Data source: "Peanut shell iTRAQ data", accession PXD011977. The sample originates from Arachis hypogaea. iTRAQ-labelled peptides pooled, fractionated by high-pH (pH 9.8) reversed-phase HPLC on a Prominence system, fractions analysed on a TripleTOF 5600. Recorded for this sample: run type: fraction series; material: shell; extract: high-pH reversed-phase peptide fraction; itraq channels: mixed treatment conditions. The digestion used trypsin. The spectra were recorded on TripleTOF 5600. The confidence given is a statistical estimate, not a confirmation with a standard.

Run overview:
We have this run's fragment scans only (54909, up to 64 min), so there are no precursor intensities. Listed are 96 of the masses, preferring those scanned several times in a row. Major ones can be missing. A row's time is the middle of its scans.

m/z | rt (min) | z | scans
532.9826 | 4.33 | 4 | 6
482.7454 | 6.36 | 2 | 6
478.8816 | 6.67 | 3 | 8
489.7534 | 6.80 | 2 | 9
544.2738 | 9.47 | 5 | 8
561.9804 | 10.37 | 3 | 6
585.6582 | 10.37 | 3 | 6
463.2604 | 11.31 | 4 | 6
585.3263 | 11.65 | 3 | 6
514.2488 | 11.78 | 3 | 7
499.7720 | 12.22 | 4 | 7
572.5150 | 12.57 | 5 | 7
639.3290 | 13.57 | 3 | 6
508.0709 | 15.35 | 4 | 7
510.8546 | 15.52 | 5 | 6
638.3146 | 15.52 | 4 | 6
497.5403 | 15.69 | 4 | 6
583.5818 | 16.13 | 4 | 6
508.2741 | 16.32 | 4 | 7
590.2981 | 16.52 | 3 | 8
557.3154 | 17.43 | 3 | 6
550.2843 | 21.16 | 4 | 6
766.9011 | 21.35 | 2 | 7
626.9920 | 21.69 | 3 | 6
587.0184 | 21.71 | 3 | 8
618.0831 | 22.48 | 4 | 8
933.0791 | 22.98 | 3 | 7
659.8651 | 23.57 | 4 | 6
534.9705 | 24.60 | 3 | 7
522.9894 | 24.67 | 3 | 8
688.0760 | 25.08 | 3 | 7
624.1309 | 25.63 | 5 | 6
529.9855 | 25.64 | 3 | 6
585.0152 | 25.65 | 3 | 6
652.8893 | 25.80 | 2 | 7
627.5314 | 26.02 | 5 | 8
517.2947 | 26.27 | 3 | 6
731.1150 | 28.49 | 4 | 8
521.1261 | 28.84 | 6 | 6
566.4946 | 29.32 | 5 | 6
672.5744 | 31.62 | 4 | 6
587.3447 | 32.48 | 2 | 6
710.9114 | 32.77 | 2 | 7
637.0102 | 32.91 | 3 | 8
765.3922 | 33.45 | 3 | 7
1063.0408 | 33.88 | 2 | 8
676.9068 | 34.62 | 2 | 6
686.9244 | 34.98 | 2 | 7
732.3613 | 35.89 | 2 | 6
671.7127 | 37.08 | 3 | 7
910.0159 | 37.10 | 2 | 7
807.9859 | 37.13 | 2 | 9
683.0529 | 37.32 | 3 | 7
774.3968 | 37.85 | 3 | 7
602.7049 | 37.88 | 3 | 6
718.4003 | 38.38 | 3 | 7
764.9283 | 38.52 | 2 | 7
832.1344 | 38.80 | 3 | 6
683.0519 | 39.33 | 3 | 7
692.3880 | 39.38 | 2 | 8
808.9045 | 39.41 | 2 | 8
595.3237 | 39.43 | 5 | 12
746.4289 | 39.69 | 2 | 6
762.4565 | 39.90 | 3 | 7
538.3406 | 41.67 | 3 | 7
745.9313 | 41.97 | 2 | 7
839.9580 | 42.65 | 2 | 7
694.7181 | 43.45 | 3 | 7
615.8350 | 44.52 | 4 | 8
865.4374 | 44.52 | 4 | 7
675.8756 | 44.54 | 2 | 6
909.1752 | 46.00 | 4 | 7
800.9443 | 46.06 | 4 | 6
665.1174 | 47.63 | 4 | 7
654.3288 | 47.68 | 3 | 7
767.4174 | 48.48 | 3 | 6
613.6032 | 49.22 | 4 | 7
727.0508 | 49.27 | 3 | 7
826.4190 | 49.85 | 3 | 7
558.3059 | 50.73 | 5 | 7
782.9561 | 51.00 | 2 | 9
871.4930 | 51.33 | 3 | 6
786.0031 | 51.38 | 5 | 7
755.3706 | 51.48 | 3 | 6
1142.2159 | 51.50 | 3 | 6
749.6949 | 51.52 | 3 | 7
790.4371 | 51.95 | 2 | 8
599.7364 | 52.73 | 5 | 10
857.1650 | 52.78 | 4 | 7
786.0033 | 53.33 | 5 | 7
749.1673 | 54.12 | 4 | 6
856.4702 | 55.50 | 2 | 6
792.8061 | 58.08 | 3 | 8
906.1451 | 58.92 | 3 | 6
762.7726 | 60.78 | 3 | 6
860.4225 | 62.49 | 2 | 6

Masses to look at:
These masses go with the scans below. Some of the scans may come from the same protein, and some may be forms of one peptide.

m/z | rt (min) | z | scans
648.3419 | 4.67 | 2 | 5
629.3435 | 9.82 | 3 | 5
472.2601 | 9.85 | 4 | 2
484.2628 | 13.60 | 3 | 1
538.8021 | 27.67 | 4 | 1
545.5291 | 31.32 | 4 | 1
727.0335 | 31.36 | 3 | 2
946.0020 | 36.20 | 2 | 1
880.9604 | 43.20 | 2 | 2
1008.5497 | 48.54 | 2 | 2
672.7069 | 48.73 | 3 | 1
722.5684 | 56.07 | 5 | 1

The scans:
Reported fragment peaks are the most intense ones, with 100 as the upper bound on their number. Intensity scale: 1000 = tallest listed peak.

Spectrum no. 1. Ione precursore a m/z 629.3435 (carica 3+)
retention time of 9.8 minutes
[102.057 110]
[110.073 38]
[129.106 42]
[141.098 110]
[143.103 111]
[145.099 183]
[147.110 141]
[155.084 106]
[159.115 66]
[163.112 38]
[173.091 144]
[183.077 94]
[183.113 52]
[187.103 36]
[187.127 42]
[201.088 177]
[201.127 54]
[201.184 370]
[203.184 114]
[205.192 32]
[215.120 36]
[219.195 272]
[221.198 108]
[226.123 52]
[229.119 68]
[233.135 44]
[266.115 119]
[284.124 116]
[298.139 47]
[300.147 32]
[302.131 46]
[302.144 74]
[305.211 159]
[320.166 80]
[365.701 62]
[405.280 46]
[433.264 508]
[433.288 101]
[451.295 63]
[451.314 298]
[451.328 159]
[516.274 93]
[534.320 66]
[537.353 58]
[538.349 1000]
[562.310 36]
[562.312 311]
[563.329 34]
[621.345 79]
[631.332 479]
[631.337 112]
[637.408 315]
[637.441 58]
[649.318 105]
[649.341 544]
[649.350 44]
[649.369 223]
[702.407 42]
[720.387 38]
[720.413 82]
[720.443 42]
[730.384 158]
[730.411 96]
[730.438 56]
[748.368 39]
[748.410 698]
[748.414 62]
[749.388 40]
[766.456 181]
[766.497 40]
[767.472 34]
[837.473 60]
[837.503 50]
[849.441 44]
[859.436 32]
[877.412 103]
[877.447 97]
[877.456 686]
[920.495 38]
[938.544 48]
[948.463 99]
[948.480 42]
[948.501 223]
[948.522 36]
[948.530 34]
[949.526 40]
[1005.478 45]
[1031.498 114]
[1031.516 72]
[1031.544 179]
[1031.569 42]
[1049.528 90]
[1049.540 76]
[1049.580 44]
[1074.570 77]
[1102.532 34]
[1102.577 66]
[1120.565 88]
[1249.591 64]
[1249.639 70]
Peaks accounted for: y1+ +K[+304.2054] (451.314), y2+ +S (538.349), y3+ +V (637.408), y4+ +E (766.456), y5+ +A (837.503), y6+ +T (938.544), b1+ +[+304.2054]-Q (433.264), b2+ +E (562.312), b3+ +S (649.350), b4+ +V (748.414), b5+ +E (877.456), b6+ +A (948.501), b7+ +T (1049.540), b8+ +A (1120.565), b9+ +E (1249.639), b3-H2O+ (631.337), b4-H2O+ (730.411), b5-H2O+ (859.436), b7-H2O+ (1031.544), b8-H2O+ (1102.577), a1+ (405.280), a2+ (534.320), a3+ (621.345), a4+ (720.413), a6+ (920.495), cleaved tag (305.211)
Interpretation: [+304.2054]-QESVEATAEVSK[+304.2054]
Match probability: 99%
From: 26S proteasome non-ATPase regulatory subunit 2 homolog (Ahy_A03g015199, A0A445E060)

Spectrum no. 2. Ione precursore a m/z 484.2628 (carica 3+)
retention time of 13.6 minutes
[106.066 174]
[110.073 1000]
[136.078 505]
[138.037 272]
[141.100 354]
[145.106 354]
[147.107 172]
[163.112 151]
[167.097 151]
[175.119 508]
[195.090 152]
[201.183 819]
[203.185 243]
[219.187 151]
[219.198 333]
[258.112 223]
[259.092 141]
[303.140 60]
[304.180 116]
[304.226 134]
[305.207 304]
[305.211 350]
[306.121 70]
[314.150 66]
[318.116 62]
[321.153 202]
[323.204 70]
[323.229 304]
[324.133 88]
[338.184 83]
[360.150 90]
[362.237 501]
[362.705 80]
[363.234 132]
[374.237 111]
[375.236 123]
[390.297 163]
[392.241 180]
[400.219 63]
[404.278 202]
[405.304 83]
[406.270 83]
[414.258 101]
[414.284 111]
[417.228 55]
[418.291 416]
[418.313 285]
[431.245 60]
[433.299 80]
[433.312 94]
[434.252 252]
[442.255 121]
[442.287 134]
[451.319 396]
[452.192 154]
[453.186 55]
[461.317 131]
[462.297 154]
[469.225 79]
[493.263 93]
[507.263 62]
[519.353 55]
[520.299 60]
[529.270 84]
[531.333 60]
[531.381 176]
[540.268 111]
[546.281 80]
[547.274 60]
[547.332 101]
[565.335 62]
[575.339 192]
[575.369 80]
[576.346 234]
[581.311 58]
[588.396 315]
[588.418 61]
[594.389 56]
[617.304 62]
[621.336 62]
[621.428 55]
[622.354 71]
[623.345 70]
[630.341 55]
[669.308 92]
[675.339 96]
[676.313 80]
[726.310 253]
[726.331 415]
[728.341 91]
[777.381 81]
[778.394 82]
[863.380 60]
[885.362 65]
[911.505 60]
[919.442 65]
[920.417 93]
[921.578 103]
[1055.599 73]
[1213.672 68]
Peaks accounted for: y1+ +R (175.119), y2+ +Y (338.184), y3+ +M (469.225), y4+ +A (540.268), y5+ +E (669.308), y6+ +G (726.331), y7+ +H (863.380), y8+ +G (920.417), b1+ +[+304.2054]-L (418.291), b2+ +L (531.381), b3+ +G (588.396), b4++ +H (363.234), y2-NH3+ (321.153), y3-NH3+ (452.192), a1+ (390.297), internal GEA (258.112), internal HGE-H2O (306.121), internal HGE (324.133), immonium H (110.073), immonium Y (136.078), cleaved tag (305.211)
Interpretation: [+304.2054]-LLGHGEAMYR
Match probability: 99%
From: Protein SIEVE ELEMENT OCCLUSION B (Ahy_B09g097958, A0A444XQ91)

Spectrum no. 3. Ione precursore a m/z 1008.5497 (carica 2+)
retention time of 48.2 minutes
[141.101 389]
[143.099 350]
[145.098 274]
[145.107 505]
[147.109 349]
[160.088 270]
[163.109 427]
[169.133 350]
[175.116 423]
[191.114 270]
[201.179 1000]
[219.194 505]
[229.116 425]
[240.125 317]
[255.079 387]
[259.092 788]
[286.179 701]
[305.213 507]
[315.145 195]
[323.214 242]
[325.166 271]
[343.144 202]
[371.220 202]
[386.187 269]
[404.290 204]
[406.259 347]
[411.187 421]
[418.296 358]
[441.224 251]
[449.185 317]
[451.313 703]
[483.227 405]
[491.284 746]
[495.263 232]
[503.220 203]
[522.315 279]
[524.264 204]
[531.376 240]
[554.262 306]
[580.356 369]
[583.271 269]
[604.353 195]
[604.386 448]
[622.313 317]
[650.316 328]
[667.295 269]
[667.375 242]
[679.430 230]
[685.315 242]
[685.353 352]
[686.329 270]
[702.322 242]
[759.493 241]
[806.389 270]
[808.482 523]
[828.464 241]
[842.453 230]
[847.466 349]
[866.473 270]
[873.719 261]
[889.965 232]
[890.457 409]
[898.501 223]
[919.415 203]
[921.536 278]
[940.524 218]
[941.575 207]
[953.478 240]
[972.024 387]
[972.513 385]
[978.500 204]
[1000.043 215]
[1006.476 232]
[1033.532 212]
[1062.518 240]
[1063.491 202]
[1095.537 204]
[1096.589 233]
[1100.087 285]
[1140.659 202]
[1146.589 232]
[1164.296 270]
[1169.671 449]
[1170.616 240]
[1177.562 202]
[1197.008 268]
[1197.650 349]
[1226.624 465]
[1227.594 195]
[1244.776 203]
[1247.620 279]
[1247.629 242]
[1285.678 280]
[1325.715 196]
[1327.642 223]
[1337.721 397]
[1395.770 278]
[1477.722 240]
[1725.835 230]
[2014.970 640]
Peaks accounted for: y1+ +K[+304.2054] (451.313), y2+ +E (580.356), y3+ +V (679.430), y4+ +E (808.482), y7+ +FTL (1169.671), b1+ +[+304.2054]-W (491.284), b2+ +I (604.386), b4+ +QD (847.466), b8+ (1337.721), prec-NH3++ (1000.043), cleaved tag (305.213)
Interpretation: [+304.2054]-WIQDFTLEVEK[+304.2054]
Match probability: 90%
From: Protein SIEVE ELEMENT OCCLUSION B (Ahy_B09g097958, A0A444XQ91)

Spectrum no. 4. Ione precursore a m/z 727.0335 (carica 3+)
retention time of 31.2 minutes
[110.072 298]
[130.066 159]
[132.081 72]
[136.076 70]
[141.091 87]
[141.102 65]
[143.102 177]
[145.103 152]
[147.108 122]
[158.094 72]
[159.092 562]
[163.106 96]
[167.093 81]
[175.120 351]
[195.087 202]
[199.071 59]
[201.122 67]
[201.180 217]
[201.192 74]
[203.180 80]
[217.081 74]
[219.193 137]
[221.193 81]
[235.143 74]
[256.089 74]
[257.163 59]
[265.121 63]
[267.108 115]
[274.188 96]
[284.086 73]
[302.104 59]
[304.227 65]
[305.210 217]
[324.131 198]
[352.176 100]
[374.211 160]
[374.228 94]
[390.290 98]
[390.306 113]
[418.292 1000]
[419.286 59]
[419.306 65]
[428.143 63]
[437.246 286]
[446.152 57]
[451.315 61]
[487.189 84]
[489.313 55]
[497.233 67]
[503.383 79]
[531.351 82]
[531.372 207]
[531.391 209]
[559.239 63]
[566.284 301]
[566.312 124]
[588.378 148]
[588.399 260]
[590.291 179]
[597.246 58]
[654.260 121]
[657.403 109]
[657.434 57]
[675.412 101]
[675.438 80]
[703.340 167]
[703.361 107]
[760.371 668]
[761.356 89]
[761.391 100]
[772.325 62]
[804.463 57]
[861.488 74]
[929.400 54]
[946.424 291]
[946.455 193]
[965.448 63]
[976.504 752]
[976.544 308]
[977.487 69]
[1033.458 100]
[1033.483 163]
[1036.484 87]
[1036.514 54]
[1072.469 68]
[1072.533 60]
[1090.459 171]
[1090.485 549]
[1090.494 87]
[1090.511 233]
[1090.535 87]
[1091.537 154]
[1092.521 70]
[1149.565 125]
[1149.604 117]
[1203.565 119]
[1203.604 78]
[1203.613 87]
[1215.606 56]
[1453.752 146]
Peaks accounted for: y1+ +R (175.120), y2+ +V (274.188), y3+ +Y (437.246), y4+ +E (566.284), y5+ +H (703.361), y5++ (352.176), y6+ +G (760.371), y7+ +W (946.455), y8+ +S (1033.483), y9+ +G (1090.511), y10+ +I (1203.604), b1+ +[+304.2054]-L (418.292), b2+ +L (531.372), b3+ +G (588.399), b4+ +S (675.438), b5+ +E (804.463), b6+ +G (861.488), b7+ +D (976.544), y1-NH3+ (158.094), y2-NH3+ (257.163), b4-H2O+ (657.434), a1+ (390.306), a2+ (503.383), internal GH-CO (167.093), internal GH (195.087), internal SE-H2O (199.071), internal SE (217.081), internal HE (267.108), internal GHE (324.131), internal GHEY (487.189), immonium H (110.072), immonium Y (136.076), immonium W (159.092), cleaved tag (305.210)
Interpretation: [+304.2054]-LLGSEGDIGSWGHEYVR
Match probability: 99%
From: 26S proteasome non-ATPase regulatory subunit 2 homolog (Ahy_A03g015199, A0A445E060)

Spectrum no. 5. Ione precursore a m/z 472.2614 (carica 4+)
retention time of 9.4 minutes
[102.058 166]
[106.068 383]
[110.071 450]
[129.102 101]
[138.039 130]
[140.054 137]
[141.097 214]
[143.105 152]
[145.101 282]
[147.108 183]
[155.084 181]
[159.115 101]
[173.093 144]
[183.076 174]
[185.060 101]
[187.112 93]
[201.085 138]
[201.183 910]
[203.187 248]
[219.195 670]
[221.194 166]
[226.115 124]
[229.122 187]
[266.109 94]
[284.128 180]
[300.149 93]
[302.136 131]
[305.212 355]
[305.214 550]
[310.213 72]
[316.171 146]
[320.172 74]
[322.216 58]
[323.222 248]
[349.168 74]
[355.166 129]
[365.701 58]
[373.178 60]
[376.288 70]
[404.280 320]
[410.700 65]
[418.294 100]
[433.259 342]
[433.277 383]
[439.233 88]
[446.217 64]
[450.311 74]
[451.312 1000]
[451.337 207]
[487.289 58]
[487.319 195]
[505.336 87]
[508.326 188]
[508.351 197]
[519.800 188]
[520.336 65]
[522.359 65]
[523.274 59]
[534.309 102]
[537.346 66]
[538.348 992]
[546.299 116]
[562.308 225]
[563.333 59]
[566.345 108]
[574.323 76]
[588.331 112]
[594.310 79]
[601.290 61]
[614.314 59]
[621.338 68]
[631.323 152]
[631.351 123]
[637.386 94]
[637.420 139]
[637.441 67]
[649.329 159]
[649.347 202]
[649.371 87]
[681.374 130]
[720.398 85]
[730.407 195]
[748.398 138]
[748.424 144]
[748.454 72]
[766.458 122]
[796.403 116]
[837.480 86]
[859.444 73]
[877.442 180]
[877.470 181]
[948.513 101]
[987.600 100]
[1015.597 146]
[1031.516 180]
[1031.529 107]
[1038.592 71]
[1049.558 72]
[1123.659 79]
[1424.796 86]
Same neutral mass as scan 1, in a different charge state and at about the same time. Shared peaks include that scan's b3+, b4+, b5+, b7+, y1+, y2+, y3+ and y4+.
Peaks accounted for: y1+ +K[+304.2054] (451.312), y2+ +S (538.348), y3+ +V (637.420), y4+ +E (766.458), b1+ +[+304.2054]-Q (433.277), b2+ +E (562.308), b3+ +S (649.347), b4+ +V (748.424), b5+ +E (877.470), b7+ +AT (1049.558), y2-H2O+ (520.336), y3-H2O++ (310.213), y4-H2O+ (748.454), b3-H2O+ (631.323), b4-H2O+ (730.407), b5-H2O+ (859.444), b7-H2O+ (1031.529), a2+ (534.309), internal EAT (302.136), cleaved tag (305.214)
Interpretation: [+304.2054]-QESVEATAEVSK[+304.2054]
Match probability: 99%
From: 26S proteasome non-ATPase regulatory subunit 2 homolog (Ahy_A03g015199, A0A445E060)

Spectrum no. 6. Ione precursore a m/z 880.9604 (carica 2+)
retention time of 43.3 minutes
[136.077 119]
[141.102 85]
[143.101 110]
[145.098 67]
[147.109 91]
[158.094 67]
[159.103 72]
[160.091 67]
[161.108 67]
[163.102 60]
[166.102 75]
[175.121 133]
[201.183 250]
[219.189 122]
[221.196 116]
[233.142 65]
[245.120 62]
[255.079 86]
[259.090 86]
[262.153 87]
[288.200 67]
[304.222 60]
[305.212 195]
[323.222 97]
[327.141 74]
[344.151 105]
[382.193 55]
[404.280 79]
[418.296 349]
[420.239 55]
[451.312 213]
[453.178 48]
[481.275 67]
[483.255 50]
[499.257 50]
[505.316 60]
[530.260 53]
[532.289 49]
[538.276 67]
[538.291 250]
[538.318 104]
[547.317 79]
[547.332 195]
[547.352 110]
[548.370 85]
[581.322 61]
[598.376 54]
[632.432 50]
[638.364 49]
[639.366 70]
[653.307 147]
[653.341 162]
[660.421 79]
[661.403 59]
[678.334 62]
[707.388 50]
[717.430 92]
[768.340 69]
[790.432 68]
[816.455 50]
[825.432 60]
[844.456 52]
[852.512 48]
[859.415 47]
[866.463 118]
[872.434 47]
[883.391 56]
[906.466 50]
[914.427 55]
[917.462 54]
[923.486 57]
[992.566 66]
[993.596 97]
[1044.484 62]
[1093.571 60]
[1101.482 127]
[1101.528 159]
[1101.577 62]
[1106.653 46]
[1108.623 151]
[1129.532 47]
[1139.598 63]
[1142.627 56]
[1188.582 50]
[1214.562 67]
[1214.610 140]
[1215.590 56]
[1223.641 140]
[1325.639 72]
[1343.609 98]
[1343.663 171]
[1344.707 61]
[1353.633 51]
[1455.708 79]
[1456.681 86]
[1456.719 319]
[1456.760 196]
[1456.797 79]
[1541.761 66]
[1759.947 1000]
Peaks accounted for: y1+ +R (175.121), y2+ +S (262.153), y4+ +YL (538.291), y6+ +DD (768.340), y8+ +YI (1044.484), y9+ +G (1101.528), y10+ +I (1214.610), y11+ +E (1343.663), b1+ +[+304.2054]-L (418.296), b2+ +E (547.332), b3+ +I (660.421), b6+ +GYI (993.596), b7+ +D (1108.623), b8+ +D (1223.641), y1-NH3+ (158.094), y2-NH3+ (245.120), y11-H2O+ (1325.639), a3+ (632.432), immonium Y (136.077), cleaved tag (305.212)
Interpretation: [+304.2054]-LEIGYIDDYLSR
Match probability: 99%
From: Protein SIEVE ELEMENT OCCLUSION B (Ahy_B09g097958, A0A444XQ91)

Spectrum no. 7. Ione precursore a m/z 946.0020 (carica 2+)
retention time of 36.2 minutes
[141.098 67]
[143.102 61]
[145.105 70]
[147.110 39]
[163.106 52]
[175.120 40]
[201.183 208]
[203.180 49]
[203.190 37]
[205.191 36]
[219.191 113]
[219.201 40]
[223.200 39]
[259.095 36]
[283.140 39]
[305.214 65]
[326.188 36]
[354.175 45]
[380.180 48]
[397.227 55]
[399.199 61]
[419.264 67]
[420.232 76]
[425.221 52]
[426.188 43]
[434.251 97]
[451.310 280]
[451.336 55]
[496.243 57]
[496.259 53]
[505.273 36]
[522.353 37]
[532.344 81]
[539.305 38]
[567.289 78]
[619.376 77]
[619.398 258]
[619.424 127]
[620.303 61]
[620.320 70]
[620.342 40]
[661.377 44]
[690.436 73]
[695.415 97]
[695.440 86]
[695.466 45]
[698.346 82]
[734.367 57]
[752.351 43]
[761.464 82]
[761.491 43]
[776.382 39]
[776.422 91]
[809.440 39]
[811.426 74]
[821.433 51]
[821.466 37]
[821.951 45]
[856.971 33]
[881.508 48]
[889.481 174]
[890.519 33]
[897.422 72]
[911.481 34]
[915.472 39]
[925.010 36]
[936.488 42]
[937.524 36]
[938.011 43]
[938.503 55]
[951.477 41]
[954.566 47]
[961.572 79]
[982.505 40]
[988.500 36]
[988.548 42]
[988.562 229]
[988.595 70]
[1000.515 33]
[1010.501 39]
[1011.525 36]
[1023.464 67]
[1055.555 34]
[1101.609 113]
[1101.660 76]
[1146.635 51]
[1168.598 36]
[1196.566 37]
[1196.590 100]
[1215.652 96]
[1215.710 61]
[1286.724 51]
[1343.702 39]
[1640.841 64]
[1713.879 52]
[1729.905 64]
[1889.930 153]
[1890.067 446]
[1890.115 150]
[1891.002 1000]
Peaks accounted for: y1+ +K[+304.2054] (451.310), y3+ +PF (695.440), y4+ +W (881.508), b1+ +[+304.2054]-E (434.251), b3+ +AN[+0.9840] (620.320), b4+ +N (734.367), b5+ +Y (897.422), b6+ +L (1010.501), b7+ +W (1196.590), a6+ (982.505), prec+ (1891.002), cleaved tag (305.214)
Interpretation: [+304.2054]-EAN[+0.9840]NYLWPFK[+304.2054]
Match probability: 70%
Next best: something unlisted, probability 30%
From: a variant or close relative of 60S ribosomal protein (Ahy_B05g074249, A0A444YYB3), if the peptide is right

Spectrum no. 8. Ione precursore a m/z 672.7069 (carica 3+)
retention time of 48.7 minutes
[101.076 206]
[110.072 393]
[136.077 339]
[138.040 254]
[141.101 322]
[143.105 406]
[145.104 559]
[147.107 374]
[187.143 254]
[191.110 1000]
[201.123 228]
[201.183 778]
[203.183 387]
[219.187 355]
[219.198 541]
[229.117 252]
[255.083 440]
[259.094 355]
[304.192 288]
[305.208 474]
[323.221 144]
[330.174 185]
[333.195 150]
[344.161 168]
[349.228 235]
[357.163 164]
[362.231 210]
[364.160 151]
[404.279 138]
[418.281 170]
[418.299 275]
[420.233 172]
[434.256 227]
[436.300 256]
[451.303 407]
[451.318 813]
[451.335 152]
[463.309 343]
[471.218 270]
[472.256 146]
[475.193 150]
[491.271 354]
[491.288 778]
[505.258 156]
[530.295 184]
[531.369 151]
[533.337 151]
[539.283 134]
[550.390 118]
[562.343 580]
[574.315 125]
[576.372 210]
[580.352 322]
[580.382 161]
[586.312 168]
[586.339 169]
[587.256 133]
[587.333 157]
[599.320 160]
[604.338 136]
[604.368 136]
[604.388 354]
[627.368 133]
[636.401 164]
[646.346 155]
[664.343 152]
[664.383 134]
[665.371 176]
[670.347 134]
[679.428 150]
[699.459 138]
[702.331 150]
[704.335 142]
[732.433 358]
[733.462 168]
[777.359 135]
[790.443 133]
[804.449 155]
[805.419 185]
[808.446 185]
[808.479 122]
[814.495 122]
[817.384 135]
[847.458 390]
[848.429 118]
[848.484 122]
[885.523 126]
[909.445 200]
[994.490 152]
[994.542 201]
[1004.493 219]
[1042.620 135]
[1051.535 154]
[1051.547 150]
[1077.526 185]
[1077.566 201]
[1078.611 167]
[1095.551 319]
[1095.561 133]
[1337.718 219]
Same neutral mass as scan 3, at another charge. Shared peaks include scan 3's b1+, b4+, b8+, y1+, y2+, y3+ and y4+.
Peaks accounted for: y1+ +K[+304.2054] (451.318), y2+ +E (580.352), y3+ +V (679.428), y4+ +E (808.479), b1+ +[+304.2054]-W (491.288), b2+ +I (604.368), b3+ +Q (732.433), b4+ +D (847.458), b5+ +F (994.542), b6+ +T (1095.561), b8+ +LE (1337.718), y2-H2O+ (562.343), b6-H2O+ (1077.566), a2+ (576.372)
Interpretation: [+304.2054]-WIQDFTLEVEK[+304.2054]
Match probability: 99%
From: Protein SIEVE ELEMENT OCCLUSION B (Ahy_B09g097958, A0A444XQ91)

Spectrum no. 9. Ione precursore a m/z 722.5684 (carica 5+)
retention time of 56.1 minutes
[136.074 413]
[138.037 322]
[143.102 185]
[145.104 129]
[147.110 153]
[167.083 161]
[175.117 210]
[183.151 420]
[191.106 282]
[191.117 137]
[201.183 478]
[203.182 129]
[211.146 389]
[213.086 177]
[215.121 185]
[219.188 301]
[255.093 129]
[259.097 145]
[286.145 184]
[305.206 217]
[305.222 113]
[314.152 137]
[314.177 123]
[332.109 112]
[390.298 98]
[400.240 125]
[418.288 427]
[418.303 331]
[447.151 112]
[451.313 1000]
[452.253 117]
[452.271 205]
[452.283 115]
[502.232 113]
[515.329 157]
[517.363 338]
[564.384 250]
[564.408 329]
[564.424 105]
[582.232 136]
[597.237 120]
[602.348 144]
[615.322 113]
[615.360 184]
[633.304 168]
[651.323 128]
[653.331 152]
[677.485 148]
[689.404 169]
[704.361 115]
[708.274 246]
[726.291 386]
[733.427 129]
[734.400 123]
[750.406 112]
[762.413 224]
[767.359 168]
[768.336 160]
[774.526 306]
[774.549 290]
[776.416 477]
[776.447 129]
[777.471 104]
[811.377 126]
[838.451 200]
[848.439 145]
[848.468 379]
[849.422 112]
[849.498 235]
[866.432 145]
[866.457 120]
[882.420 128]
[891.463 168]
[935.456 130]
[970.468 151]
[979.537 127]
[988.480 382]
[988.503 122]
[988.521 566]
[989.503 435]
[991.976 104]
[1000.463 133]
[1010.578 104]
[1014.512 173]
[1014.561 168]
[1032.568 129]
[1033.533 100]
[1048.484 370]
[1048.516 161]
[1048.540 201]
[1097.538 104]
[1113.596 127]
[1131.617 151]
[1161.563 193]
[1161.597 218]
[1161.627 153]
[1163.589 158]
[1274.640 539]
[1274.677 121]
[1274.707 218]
Peaks accounted for: y1+ +R (175.117), y4+ +VLQ (515.329), y6+ +SS (689.404), y7+ +S (776.416), y8+ +D (891.463), y9+ +P (988.503), b1+ +[+304.2054]-L (418.303), b2+ +V (517.363), b4+ +TD (733.427), b5+ +D (848.468), b7+ +PS (1032.568), b8+ +V (1131.617), y2-NH3+ (286.145), b7-H2O+ (1014.561), b8-H2O+ (1113.596), a1+ (390.298), immonium Y (136.074)
Interpretation: [+304.2054]-LVTDDPSVIETTLEQYGDLVQPDSSSVLQR
Match probability: 90%
From: 3-hydroxyisobutyryl-CoA hydrolase (Ahy_A02g009487, A0A445EH80)

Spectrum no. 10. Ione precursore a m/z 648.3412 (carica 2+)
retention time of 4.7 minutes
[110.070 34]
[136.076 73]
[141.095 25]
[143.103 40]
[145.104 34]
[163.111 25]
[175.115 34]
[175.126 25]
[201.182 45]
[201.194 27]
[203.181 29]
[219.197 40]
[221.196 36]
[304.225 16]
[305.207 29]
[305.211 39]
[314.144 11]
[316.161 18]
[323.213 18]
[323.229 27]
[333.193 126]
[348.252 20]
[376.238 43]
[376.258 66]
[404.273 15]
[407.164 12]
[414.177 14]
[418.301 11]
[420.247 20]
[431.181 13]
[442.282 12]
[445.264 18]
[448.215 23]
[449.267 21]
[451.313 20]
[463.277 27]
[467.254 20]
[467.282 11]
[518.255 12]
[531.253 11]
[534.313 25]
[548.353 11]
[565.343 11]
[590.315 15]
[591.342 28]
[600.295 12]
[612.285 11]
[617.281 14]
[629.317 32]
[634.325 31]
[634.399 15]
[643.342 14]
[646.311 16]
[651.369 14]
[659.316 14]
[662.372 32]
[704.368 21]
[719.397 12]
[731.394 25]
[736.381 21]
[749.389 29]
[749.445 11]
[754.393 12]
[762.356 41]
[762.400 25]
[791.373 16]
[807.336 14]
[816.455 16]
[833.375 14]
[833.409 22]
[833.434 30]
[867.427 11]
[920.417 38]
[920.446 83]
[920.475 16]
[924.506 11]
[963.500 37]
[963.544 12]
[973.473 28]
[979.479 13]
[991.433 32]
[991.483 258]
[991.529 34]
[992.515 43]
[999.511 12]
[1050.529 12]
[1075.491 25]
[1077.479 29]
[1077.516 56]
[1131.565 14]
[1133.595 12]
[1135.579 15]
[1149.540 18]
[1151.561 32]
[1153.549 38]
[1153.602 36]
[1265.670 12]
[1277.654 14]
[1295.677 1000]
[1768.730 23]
Peaks accounted for: y3+ +SAR (333.193), y4+ +D (448.215), y6+ +SV (634.325), y9+ +AGA (833.409), y10+ +S (920.446), b2+ +[+304.2054]-AS (463.277), b3+ +A (534.313), b4+ +G (591.342), b5+ +A (662.372), b8+ +SVD (963.500), b9+ +S (1050.529), y3-NH3+ (316.161), y4-NH3+ (431.181), y6-NH3+ (617.281), b2-H2O+ (445.264), b6-H2O+ (731.394), a1+ (348.252), prec+ (1295.677), cleaved tag (305.211)
Interpretation: [+304.2054]-ASAGASVDSAR
Match probability: 90%
From: 26S proteasome non-ATPase regulatory subunit 2 homolog (Ahy_A03g015199, A0A445E060)

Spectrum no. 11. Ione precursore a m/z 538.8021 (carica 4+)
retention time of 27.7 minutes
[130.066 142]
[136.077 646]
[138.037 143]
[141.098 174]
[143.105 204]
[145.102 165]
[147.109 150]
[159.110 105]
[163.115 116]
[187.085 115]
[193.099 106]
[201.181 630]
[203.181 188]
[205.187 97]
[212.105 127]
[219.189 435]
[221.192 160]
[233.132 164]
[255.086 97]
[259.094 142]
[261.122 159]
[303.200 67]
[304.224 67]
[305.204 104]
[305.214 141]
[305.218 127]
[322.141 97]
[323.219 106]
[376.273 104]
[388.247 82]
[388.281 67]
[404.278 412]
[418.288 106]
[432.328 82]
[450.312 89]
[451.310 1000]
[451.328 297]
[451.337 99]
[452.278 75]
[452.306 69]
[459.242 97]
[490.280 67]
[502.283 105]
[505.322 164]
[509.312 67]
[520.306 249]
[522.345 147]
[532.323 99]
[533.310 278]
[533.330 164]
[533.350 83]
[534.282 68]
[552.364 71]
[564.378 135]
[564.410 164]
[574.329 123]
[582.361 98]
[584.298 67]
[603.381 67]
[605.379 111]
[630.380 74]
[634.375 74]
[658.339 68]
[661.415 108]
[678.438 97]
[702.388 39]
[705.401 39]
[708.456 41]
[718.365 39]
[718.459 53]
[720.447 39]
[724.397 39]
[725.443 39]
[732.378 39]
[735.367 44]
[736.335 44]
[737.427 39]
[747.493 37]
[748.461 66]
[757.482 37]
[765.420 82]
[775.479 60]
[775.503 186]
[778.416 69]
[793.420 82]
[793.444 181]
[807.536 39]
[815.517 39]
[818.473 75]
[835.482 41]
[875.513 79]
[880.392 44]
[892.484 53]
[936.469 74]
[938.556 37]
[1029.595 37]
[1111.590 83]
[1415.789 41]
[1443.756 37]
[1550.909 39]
Peaks accounted for: y1+ +K[+304.2054] (451.310), y2+ +L (564.410), y3+ +N (678.438), y4+ +P (775.503), y4++ (388.247), y5+ +Y (938.556), b1+ +[+304.2054]-V (404.278), b2+ +E (533.330), b3+ +P (630.380), b4+ +Y (793.444), y3-NH3+ (661.415), y4-H2O+ (757.482), a2+ (505.322), internal TYG (322.141), immonium Y (136.077), cleaved tag (305.214)
Interpretation: [+304.2054]-VEPYVTYGYPNLK[+304.2054] isolated at M+1
Match probability: 99%
From: 60S ribosomal protein (Ahy_B05g074249, A0A444YYB3)

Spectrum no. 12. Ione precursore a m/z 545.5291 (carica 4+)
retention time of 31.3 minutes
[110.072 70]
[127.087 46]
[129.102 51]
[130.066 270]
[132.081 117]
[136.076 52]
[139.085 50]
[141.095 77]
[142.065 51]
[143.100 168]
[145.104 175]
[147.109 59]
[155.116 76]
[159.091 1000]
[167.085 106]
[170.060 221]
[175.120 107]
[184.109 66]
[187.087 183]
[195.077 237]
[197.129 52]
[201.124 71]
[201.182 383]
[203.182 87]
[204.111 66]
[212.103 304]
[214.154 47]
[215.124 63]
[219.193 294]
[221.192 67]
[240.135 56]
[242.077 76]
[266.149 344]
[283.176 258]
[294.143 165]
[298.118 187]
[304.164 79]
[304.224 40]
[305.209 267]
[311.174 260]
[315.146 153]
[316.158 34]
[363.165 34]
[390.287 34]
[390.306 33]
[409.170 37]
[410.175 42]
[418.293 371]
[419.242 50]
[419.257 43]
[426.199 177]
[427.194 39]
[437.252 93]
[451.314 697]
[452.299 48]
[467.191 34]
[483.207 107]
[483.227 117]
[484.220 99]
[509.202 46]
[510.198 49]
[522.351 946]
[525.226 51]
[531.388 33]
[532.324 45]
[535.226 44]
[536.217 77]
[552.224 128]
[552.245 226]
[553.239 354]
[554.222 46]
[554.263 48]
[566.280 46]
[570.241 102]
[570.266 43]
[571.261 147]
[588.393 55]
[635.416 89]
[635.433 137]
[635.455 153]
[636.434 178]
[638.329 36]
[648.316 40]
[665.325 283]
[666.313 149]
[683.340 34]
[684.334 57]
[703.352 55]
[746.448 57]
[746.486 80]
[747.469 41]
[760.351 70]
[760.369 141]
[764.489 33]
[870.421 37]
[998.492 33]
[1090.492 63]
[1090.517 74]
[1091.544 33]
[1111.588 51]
The same neutral mass as scan 4, at another charge and at about the same time. Shared peaks include scan 4's b1+, b3+, y1+, y3+, y5+, y6+ and y9+.
Peaks accounted for: y1+ +R (175.120), y3+ +YV (437.252), y5+ +HE (703.352), y6+ +G (760.369), y7+++ +W (316.158), y9+ +GS (1090.517), b1+ +[+304.2054]-L (418.293), b2+ +L (531.388), b3+ +G (588.393), y3-H2O+ (419.242), a1+ (390.306), immonium H (110.072), immonium Y (136.076), immonium W (159.091)
Interpretation: [+304.2054]-LLGSEGDIGSWGHEYVR
Match probability: 98%
From: 26S proteasome non-ATPase regulatory subunit 2 homolog (Ahy_A03g015199, A0A445E060)

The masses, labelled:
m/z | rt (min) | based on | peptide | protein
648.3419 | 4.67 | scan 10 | [+304.2054]-ASAGASVDSAR | 26S proteasome non-ATPase regulatory subunit 2 homolog (A0A445E060)
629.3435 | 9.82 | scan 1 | [+304.2054]-QESVEATAEVSK[+304.2054] | 26S proteasome non-ATPase regulatory subunit 2 homolog (A0A445E060)
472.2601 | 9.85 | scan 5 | [+304.2054]-QESVEATAEVSK[+304.2054] | 26S proteasome non-ATPase regulatory subunit 2 homolog (A0A445E060)
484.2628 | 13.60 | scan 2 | [+304.2054]-LLGHGEAMYR | Protein SIEVE ELEMENT OCCLUSION B (A0A444XQ91)
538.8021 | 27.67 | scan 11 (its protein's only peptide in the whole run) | [+304.2054]-VEPYVTYGYPNLK[+304.2054] isolated at M+1 | 60S ribosomal protein (A0A444YYB3) (rests on one peptide)
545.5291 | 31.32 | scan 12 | [+304.2054]-LLGSEGDIGSWGHEYVR | 26S proteasome non-ATPase regulatory subunit 2 homolog (A0A445E060)
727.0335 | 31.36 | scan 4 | [+304.2054]-LLGSEGDIGSWGHEYVR | 26S proteasome non-ATPase regulatory subunit 2 homolog (A0A445E060)
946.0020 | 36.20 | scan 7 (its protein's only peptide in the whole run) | [+304.2054]-EAN[+0.9840]NYLWPFK[+304.2054] (uncertain) | a variant or close relative of 60S ribosomal protein (A0A444YYB3), if the peptide is right (rests on one peptide)
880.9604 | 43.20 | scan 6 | [+304.2054]-LEIGYIDDYLSR | Protein SIEVE ELEMENT OCCLUSION B (A0A444XQ91)
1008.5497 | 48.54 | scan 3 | [+304.2054]-WIQDFTLEVEK[+304.2054] | Protein SIEVE ELEMENT OCCLUSION B (A0A444XQ91)
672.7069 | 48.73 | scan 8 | [+304.2054]-WIQDFTLEVEK[+304.2054] | Protein SIEVE ELEMENT OCCLUSION B (A0A444XQ91)
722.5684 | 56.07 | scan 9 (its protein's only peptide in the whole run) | [+304.2054]-LVTDDPSVIETTLEQYGDLVQPDSSSVLQR | 3-hydroxyisobutyryl-CoA hydrolase (A0A445EH80) (rests on one peptide)

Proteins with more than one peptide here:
- Scans 1, 4, 5, 10 and 12: 3 peptides of 26S proteasome non-ATPase regulatory subunit 2 homolog (Ahy_A03g015199, A0A445E060). These scans cover residues 137-153, 354-364 and 573-584 of its 889 residues.
- Scans 2, 3, 6 and 8: 3 peptides of Protein SIEVE ELEMENT OCCLUSION B (Ahy_B09g097958, A0A444XQ91). These scans cover residues 304-315, 553-563 and 638-647 of its 737 residues.